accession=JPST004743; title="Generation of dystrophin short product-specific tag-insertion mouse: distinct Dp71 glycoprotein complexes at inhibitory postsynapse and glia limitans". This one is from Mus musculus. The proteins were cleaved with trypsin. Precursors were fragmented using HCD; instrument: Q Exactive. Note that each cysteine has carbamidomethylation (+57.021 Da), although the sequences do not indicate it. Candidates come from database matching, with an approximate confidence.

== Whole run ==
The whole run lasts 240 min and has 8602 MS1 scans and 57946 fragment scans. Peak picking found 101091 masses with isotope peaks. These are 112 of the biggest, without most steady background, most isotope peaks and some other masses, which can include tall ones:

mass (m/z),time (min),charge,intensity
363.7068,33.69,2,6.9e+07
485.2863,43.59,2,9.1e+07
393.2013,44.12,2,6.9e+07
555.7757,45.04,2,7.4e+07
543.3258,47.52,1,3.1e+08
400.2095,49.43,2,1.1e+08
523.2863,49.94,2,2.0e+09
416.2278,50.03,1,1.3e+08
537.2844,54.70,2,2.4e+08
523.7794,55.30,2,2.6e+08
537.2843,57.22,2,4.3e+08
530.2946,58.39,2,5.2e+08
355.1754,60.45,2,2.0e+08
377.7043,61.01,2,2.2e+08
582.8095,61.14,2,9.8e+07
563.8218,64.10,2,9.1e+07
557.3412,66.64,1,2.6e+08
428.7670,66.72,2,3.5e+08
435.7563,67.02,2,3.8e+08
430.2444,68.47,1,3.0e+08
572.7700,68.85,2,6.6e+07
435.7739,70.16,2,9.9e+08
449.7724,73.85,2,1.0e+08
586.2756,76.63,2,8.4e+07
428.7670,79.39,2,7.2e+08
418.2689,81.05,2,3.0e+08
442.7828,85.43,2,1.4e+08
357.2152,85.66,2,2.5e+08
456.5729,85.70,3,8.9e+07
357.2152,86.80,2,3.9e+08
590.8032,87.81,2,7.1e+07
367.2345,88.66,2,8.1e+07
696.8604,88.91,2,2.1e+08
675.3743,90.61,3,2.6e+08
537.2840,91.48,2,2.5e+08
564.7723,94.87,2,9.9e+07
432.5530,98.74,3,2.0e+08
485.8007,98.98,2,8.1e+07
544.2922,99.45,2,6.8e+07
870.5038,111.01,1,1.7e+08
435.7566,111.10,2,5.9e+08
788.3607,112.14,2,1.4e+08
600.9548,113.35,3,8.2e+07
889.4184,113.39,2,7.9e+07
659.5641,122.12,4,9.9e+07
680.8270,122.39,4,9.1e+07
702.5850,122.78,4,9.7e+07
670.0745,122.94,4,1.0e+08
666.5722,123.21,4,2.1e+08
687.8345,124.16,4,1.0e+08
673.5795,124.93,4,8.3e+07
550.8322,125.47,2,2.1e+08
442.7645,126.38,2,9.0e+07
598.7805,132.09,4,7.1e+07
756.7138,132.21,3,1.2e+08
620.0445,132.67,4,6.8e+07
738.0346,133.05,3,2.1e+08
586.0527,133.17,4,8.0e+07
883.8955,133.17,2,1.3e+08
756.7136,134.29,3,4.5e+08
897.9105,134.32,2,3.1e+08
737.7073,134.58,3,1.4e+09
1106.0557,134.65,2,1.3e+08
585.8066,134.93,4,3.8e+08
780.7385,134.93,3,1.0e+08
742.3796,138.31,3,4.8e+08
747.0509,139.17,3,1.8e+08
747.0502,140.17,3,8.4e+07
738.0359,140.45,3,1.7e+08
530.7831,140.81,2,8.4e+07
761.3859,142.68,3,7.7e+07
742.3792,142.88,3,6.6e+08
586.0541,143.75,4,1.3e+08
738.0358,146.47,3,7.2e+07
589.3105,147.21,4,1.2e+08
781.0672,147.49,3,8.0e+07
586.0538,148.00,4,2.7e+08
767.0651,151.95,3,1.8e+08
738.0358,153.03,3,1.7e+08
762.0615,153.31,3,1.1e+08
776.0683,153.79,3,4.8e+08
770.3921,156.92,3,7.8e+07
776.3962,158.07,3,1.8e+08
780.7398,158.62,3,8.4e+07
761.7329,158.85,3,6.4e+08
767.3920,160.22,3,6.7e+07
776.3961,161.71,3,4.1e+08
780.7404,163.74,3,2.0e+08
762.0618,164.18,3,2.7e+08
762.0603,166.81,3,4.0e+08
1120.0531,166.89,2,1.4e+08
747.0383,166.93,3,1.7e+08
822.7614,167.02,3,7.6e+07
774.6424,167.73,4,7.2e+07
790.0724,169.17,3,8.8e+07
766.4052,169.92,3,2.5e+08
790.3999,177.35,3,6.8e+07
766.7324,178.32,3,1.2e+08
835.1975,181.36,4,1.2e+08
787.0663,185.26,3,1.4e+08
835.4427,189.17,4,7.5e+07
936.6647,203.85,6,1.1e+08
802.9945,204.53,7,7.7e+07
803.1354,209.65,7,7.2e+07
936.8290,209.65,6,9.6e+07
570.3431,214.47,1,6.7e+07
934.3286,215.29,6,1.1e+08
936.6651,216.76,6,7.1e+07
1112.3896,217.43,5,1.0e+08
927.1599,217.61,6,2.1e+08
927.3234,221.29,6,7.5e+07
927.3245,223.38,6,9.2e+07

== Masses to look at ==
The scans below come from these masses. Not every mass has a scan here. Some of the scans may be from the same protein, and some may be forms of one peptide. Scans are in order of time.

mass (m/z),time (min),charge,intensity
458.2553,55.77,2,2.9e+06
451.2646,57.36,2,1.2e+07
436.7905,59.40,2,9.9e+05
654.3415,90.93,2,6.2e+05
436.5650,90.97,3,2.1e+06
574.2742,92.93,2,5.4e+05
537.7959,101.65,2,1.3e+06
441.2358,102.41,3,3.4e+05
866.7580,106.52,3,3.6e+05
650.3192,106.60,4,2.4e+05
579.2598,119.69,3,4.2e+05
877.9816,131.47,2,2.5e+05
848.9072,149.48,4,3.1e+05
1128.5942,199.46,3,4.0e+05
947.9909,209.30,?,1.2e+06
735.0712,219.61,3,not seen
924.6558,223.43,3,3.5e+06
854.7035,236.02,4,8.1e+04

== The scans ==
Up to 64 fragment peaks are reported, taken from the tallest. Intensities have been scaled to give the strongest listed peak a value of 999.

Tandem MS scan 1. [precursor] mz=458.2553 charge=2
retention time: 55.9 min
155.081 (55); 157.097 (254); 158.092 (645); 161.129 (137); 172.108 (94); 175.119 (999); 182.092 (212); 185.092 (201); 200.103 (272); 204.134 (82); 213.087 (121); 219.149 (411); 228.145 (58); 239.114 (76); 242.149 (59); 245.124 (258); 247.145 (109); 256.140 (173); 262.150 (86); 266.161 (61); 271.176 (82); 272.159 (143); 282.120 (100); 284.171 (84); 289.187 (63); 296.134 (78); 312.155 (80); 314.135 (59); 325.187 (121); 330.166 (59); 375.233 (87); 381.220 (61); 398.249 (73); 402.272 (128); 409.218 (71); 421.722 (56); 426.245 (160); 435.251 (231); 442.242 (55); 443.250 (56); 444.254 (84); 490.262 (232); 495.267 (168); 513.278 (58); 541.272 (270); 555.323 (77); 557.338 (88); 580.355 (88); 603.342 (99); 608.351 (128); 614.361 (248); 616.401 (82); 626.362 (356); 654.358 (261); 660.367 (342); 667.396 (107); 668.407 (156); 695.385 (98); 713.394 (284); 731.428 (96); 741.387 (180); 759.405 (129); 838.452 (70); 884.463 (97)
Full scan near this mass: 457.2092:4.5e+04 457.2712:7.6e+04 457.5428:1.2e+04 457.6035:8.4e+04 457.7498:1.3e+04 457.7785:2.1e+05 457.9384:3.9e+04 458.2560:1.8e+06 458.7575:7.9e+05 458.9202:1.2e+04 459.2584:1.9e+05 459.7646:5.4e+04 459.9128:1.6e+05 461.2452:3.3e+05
Best hit: [Formyl]-ARGLDLSR
Estimated confidence: fairly high, 90%
Ions assigned:
158.092: y1-NH3
175.119: y1
228.145: a2
239.114: b2-NH3
245.124: y2-NH3
256.140: b2
262.150: y2
296.134: b3-NH3
375.233: y3
398.249: a4
409.218: b4-NH3
426.245: b4
442.242: internal RGLD
490.262: y4
513.278: a5
541.272: b5
603.342: y5
626.362: a6
654.358: b6
660.367: y6
713.394: a7
741.387: b7

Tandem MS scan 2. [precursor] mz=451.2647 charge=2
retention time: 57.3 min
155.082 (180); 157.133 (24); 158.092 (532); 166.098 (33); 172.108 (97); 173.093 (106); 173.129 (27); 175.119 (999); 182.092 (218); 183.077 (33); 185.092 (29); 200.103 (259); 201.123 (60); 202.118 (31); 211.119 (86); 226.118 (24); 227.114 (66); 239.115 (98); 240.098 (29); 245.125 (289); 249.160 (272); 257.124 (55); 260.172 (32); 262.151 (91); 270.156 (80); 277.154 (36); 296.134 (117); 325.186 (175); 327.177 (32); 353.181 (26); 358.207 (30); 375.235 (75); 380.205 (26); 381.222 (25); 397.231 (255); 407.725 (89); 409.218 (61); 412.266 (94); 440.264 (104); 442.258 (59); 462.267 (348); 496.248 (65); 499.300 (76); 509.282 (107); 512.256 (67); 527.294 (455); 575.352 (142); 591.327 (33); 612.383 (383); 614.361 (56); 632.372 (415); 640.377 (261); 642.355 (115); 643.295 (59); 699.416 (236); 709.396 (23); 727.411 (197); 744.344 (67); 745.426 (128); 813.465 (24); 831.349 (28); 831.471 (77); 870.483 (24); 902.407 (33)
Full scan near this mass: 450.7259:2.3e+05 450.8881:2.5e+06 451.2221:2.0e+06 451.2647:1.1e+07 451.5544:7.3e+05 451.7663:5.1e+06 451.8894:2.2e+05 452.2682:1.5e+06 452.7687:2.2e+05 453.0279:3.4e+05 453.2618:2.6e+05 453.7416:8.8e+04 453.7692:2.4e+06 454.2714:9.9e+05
Best hit: QRIEISR
Estimated confidence: low, 50%
Alternatives: AR[Methyl]GLDLSR (very low, 5%)
Ions assigned, taking the likeliest candidate:
158.092: y1-NH3
175.119: y1
245.125: y2-NH3
262.151: y2
358.207: y3-NH3
375.235: y3
381.222: b3-NH3
442.258: parent-H2O^2+
499.300: a4
509.282: b4-H2O
527.294: b4
612.383: a5
640.377: b5
699.416: a6
709.396: b6-H2O
727.411: b6

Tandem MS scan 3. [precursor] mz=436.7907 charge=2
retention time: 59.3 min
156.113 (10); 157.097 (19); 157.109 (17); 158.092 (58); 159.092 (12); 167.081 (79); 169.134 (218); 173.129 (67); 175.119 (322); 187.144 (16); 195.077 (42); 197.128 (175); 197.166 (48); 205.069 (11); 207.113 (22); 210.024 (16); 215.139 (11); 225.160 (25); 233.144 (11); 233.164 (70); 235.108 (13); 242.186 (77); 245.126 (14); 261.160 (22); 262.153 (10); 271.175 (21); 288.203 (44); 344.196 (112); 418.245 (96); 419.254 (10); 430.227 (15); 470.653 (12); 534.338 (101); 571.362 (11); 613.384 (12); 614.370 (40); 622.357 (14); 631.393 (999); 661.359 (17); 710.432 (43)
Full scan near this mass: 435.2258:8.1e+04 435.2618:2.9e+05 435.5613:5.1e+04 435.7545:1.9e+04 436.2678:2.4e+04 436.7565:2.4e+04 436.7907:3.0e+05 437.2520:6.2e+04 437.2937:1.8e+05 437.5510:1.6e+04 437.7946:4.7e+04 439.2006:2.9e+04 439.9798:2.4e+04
Best hit: LKPVFIR
Estimated confidence: fairly high, 85%
Ions assigned:
157.109: y1-H2O
158.092: y1-NH3
169.134: internal PV-CO
175.119: y1
197.128: internal PV
225.160: b2-NH3
233.164: internal FI-CO
242.186: b2
261.160: internal FI
271.175: y2-NH3
288.203: y2
344.196: internal PVF
418.245: y3-NH3
534.338: y4
614.370: y5-NH3
631.393: y5

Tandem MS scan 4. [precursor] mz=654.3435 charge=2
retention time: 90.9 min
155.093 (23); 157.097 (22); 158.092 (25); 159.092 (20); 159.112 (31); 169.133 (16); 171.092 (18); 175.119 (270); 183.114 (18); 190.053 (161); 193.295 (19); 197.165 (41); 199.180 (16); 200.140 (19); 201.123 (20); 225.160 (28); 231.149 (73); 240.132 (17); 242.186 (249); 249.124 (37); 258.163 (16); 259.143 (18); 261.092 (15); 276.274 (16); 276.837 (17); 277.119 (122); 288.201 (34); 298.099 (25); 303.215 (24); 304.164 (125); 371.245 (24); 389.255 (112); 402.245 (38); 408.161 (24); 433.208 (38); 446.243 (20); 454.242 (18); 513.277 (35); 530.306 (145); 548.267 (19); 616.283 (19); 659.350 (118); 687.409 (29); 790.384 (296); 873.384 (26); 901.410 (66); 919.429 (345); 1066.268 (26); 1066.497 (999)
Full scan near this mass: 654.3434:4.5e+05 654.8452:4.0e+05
Best hit: IKFEMEQNLR
Estimated confidence: high, 99%
Ions assigned:
158.092: y1-NH3
175.119: y1
225.160: b2-NH3
242.186: b2
249.124: internal FE-CO
261.092: internal EM
277.119: internal FE
288.201: y2
371.245: b3-H2O
389.255: b3
402.245: y3
408.161: internal FEM
513.277: y4-NH3
530.306: y4
659.350: y5
790.384: y6
901.410: y7-H2O
919.429: y7
1066.497: y8

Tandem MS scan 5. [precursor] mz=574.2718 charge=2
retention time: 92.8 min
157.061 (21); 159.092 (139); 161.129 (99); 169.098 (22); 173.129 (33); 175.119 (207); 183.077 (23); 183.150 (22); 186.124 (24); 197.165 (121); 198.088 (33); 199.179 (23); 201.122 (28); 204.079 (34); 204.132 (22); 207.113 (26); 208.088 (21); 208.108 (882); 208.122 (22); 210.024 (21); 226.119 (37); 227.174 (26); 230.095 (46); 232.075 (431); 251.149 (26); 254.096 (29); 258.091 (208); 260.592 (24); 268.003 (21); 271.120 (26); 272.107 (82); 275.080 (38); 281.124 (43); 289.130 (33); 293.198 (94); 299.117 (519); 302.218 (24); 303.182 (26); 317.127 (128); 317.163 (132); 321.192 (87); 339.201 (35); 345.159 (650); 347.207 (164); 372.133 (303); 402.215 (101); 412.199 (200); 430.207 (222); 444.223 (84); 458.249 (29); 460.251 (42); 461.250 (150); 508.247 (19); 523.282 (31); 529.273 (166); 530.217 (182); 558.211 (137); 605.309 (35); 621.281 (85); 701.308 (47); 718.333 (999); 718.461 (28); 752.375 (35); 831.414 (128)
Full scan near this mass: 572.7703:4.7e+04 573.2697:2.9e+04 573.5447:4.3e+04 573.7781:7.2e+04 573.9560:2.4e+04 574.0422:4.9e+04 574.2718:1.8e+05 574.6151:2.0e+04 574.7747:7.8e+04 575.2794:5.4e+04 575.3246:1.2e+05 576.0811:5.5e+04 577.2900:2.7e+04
Best hit: not identified

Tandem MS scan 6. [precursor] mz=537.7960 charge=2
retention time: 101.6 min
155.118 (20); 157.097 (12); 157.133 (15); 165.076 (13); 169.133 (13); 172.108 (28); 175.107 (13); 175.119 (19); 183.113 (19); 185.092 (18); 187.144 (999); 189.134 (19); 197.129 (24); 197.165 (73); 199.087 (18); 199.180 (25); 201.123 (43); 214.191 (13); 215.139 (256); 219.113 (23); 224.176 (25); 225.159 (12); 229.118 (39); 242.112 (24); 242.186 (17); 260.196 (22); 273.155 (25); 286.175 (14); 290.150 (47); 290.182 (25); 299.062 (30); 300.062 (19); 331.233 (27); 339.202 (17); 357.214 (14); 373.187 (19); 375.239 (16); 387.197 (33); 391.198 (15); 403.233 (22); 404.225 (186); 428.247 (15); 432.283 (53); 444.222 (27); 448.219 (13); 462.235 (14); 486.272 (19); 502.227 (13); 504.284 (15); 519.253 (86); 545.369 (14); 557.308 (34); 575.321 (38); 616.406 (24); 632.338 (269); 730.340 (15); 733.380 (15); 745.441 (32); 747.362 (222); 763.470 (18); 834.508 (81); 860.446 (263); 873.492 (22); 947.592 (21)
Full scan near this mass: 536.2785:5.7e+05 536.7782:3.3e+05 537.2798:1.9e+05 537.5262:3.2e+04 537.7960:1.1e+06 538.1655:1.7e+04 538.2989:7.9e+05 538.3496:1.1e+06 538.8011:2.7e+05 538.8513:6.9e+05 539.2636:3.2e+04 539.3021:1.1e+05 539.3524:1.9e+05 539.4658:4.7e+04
Best hit: TLLDIDNTR[Methyl]
Estimated confidence: fairly high, 90%
Ions assigned:
172.108: y1-NH3
187.144: a2
189.134: y1
197.129: b2-H2O
201.123: internal LD-CO
215.139: b2
229.118: internal LD
273.155: y2-NH3
290.182: y2
387.197: y3-NH3
404.225: y3
502.227: y4-NH3
519.253: y4
632.338: y5
730.340: y6-NH3
747.362: y6
860.446: y7

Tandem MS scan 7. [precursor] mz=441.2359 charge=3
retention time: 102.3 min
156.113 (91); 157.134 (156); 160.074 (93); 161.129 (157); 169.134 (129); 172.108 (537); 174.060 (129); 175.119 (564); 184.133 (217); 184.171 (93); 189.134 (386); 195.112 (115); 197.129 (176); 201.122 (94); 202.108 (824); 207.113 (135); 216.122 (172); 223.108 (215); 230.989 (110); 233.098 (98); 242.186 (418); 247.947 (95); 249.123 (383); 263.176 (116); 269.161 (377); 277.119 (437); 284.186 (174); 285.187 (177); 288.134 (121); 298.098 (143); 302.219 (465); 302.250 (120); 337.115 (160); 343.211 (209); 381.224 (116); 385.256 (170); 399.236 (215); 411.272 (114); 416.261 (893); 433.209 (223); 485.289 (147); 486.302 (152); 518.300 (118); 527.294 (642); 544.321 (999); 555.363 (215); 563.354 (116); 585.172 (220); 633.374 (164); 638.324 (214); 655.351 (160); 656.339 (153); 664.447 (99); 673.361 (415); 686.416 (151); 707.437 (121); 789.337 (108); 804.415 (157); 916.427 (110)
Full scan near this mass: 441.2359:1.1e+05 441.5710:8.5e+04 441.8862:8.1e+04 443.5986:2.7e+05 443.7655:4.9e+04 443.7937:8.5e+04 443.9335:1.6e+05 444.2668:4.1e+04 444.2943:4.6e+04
Against scan 4, the neutral mass is about 14.01 Da heavier. Shared peaks include scan 4's b2. Shifted by that mass: that scan's y1 to 189.134, y2 to 302.219, y3 to 416.261, y4 to 544.321, y5 to 673.361.
Best hit: IKFEMEQNLR[Methyl]
Estimated confidence: fairly high, 90%
Ions assigned:
172.108: y1-NH3
189.134: y1
242.186: b2
249.123: internal FE-CO
277.119: internal FE
285.187: y2-NH3
302.219: y2
399.236: y3-NH3
416.261: y3
518.300: b4
527.294: y4-NH3
544.321: y4
655.351: y5-H2O
656.339: y5-NH3
673.361: y5
804.415: y6
916.427: y7-NH3

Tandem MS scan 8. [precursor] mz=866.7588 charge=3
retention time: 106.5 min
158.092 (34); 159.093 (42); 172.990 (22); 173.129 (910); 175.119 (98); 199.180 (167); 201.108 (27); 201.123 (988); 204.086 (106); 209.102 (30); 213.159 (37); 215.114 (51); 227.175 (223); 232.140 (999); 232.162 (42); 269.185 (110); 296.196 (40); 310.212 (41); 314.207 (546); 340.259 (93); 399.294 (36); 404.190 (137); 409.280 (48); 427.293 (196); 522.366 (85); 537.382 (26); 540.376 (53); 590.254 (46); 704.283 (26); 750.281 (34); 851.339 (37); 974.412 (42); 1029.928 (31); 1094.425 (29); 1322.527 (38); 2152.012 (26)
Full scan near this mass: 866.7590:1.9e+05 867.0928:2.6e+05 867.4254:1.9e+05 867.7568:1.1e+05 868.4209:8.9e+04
Best hit: TVILLLAHGSRDEVNETCGEGDGR
Estimated confidence: high, 99%
Ions assigned:
158.092: y1-NH3
173.129: a2
175.119: y1
199.180: internal IL-CO
201.123: b2
209.102: internal AH
213.159: internal VI
215.114: y2-NH3
227.175: internal IL
232.140: y2
296.196: b3-H2O
314.207: b3
340.259: internal ILL
399.294: a4
404.190: y4
409.280: b4-H2O
427.293: b4
522.366: b5-H2O
540.376: b5
590.254: y6
750.281: y7
851.339: y8
1094.425: y10
1322.527: y12

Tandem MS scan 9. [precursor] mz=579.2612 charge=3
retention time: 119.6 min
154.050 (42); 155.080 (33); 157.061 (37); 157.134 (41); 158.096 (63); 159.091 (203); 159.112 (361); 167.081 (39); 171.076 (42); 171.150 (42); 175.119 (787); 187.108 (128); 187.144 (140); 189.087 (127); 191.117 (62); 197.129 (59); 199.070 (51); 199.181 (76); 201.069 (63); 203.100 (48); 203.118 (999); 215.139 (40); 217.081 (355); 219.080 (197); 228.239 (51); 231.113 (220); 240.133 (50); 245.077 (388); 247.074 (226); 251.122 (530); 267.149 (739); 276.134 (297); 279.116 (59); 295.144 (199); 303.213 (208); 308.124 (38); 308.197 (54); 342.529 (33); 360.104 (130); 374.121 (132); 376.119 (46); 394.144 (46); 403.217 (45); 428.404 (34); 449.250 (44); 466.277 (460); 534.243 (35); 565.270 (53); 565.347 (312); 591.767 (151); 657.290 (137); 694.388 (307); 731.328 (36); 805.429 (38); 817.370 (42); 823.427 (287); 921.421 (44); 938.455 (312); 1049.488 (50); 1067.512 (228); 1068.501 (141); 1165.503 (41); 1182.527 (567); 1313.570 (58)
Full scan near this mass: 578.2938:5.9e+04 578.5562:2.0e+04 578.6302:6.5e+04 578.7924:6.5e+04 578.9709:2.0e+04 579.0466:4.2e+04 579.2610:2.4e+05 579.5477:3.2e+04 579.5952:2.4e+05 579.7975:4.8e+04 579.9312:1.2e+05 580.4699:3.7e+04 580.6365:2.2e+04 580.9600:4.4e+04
Best hit: GAFFMDEDEEVYKR
Estimated confidence: high, 99%
Ions assigned:
175.119: y1
217.081: internal DE-CO
219.080: internal MD-CO
245.077: internal DE
247.074: internal MD
251.122: internal FM-CO
267.149: internal FF-CO
276.134: b3
279.116: internal FM
295.144: internal FF
303.213: y2
360.104: internal DED
374.121: internal EDE
376.119: internal MDE
394.144: internal FMD
403.217: y6-H2O^2+
449.250: y3-NH3
466.277: y3
565.347: y4
591.767: y9^2+
657.290: y10^2+
694.388: y5
805.429: y6-H2O
823.427: y6
921.421: y7-NH3
938.455: y7
1049.488: y8-H2O
1067.512: y8
1165.503: y9-NH3
1182.527: y9
1313.570: y10

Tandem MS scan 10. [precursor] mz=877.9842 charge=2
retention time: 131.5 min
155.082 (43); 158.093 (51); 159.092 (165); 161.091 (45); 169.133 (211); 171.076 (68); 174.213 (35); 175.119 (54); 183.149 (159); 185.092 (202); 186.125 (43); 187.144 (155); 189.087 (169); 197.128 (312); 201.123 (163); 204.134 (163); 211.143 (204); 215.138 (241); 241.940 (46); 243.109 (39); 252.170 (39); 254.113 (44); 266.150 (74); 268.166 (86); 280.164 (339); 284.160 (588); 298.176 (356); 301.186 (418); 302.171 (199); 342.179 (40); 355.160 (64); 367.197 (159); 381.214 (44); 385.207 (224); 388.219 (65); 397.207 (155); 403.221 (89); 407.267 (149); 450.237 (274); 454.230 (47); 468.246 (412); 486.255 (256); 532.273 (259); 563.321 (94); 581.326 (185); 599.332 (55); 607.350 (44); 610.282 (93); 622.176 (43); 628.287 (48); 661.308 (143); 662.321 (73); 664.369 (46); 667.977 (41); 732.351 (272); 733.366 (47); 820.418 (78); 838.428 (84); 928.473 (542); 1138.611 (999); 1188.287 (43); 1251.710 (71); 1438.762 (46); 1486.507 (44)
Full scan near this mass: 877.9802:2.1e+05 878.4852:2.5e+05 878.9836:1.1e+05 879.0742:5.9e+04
Best hit: STLTTLPLPVAEGSSPGK
Estimated confidence: high, 99%
Ions assigned:
155.082: internal PG
161.091: a2
169.133: internal PV-CO
171.076: b2-H2O
183.149: internal LP-CO
185.092: internal SP
186.125: y2-H2O
187.144: internal TL-CO
189.087: b2
197.128: internal PV
204.134: y2
211.143: internal LP
215.138: internal TL
268.166: internal PVA
284.160: b3-H2O
301.186: y3
302.171: b3
385.207: b4-H2O
388.219: y4
397.207: internal PVAE
403.221: b4
407.267: internal PLPV
454.230: internal PVAEG
486.255: b5-H2O
532.273: y6
661.308: y7
732.351: y8
928.473: y10
1138.611: y12

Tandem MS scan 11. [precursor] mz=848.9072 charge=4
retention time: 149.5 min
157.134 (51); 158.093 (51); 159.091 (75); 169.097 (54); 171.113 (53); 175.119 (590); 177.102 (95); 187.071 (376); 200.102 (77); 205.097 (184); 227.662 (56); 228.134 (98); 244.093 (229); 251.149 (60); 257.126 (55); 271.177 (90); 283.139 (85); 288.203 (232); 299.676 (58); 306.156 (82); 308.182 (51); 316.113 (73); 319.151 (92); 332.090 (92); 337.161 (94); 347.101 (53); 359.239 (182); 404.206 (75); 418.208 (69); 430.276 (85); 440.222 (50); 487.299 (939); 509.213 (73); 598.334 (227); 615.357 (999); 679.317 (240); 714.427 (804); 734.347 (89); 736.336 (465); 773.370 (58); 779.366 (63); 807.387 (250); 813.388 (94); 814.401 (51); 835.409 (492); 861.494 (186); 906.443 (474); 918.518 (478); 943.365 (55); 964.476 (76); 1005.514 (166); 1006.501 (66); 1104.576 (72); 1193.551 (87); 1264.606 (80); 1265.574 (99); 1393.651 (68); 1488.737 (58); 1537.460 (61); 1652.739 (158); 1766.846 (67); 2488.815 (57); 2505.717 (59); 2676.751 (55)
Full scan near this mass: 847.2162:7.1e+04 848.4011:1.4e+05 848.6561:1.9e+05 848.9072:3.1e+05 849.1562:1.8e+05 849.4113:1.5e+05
Best hit: AQHGDGLGVAVGEEPAHICVECGEGFVQGAALR selected as M+2
Estimated confidence: high, 99%
Ions assigned:
158.093: y1-NH3
169.097: internal PA
171.113: internal GL
175.119: y1
177.102: internal GF-CO
187.071: internal GE
200.102: b2
205.097: internal GF
228.134: internal VQ
244.093: internal GEG
251.149: internal HI
257.126: internal QGA
271.177: y2-NH3
288.203: y2
306.156: internal PAH
308.182: y6^2+
316.113: internal GEE
319.151: b3-H2O
337.161: b3
347.101: internal ECG
359.239: y3
418.208: b9^2+
430.276: y4
487.299: y5
509.213: b5
598.334: y6-NH3
615.357: y6
679.317: b7
714.427: y7
736.336: b8
813.388: b17^2+
835.409: b9
861.494: y8
906.443: b10
918.518: y9
1005.514: b11
1104.576: y11
1193.551: y22^2+
1264.606: y12
1265.574: b25^2+
1393.651: y13
1652.739: y15

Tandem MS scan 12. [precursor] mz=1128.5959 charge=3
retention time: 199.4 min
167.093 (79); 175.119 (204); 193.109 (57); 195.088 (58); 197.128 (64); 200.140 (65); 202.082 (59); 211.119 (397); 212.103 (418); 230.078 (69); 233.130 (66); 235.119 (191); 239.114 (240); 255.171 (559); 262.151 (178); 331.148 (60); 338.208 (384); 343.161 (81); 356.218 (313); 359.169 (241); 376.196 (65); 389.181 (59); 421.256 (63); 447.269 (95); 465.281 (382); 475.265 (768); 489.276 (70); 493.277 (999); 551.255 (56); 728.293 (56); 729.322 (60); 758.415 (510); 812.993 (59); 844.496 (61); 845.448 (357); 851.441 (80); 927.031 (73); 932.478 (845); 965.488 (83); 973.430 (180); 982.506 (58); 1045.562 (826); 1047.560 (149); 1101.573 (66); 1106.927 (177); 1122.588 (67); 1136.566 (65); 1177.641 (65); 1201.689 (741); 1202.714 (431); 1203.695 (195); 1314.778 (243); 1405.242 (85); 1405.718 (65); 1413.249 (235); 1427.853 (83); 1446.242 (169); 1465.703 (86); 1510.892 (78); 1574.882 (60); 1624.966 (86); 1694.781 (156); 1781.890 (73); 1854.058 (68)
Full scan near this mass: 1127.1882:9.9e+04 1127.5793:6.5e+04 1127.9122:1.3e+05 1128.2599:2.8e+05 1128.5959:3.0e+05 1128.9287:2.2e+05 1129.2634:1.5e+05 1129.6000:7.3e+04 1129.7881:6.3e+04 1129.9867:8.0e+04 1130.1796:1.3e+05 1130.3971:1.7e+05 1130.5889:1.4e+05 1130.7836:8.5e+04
Best hit: no peptide assigned

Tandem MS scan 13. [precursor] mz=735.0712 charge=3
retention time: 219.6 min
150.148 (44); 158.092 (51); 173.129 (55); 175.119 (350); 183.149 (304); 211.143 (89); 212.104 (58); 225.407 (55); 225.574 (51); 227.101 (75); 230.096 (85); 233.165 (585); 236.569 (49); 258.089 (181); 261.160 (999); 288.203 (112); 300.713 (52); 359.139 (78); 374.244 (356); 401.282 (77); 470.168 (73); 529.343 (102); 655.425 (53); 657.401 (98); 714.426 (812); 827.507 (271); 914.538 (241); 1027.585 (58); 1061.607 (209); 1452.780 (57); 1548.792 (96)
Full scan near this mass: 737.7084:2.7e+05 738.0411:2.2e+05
Best hit: LFLAPLPCTEFSLGQQLLR
Estimated confidence: high, 99%
Ions assigned:
158.092: y1-NH3
175.119: y1
183.149: internal PL-CO
211.143: internal PL
230.096: internal PC-CO
233.165: a2
258.089: internal PC
261.160: b2
288.203: y2
359.139: internal PCT
374.244: b3
401.282: y3
529.343: y4
655.425: b6
657.401: y5
714.426: y6
827.507: y7
914.538: y8
1061.607: y9
1548.792: y13

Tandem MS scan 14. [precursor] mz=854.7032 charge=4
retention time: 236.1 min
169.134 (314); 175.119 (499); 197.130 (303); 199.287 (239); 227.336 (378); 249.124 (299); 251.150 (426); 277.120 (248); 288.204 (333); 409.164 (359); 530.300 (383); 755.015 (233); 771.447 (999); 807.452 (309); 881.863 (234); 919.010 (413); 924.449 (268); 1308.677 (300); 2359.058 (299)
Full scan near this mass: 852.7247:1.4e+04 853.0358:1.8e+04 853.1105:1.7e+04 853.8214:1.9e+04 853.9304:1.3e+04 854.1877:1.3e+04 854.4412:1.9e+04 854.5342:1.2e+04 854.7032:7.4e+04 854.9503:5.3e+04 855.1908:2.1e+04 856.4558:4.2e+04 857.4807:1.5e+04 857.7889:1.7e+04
Best hit: FESVHPNIYSIYELLERVEEPVLQNQIR selected as M+1
Estimated confidence: low, 60%
Ions assigned:
169.134: internal PV-CO
175.119: y1
197.130: internal PV
249.124: a2
277.120: b2
288.204: y2
530.300: y4
771.447: y6
924.449: b8

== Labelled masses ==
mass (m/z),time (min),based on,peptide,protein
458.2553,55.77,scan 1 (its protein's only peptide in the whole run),[Formyl]-ARGLDLSR,Dip2c (rests on one peptide)
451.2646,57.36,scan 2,QRIEISR (uncertain),-
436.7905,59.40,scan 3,LKPVFIR,Mfap1a
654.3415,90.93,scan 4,IKFEMEQNLR,"KRT9 of Homo sapiens (or a close relative), a contaminant"
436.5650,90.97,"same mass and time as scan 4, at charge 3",IKFEMEQNLR,"KRT9 of Homo sapiens (or a close relative), a contaminant"
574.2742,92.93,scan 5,unassigned,-
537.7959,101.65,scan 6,TLLDIDNTR[Methyl],"KRT9 of Homo sapiens (or a close relative), a contaminant"
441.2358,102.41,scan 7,IKFEMEQNLR[Methyl],"KRT9 of Homo sapiens (or a close relative), a contaminant"
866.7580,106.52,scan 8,TVILLLAHGSRDEVNETCGEGDGR,Agap1
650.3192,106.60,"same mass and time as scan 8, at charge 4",TVILLLAHGSRDEVNETCGEGDGR,Agap1
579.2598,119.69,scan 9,GAFFMDEDEEVYKR,Mfap1a
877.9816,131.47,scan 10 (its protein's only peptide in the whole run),STLTTLPLPVAEGSSPGK,Macir (rests on one peptide)
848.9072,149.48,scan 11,AQHGDGLGVAVGEEPAHICVECGEGFVQGAALR selected as M+2,Znf787
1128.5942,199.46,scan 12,unassigned,-
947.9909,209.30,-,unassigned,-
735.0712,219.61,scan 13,LFLAPLPCTEFSLGQQLLR,Agap1
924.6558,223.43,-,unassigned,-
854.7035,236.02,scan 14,FESVHPNIYSIYELLERVEEPVLQNQIR selected as M+1 (uncertain),"Agap1, if the peptide is right"

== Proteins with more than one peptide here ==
- Scans 3 and 9: 2 peptides of Microfibrillar-associated protein 1A (Mfap1a, C0HKD8). These scans cover residues 199-205 and 345-358 of its 439 residues.
- Scans 4, 6 and 7: 2 peptides of Keratin, type I cytoskeletal 9 (KRT9, P35527, Homo sapiens), a common contaminant. These scans cover residues 225-233 and 241-250 of its 623 residues.
- Scans 8 and 13: 2 peptides of Arf-GAP with GTPase, ANK repeat and PH domain-containing protein 1 (Agap1, Q8BXK8). These scans cover residues 720-738 and 747-770 of its 857 residues. Scan 14 may belong here too.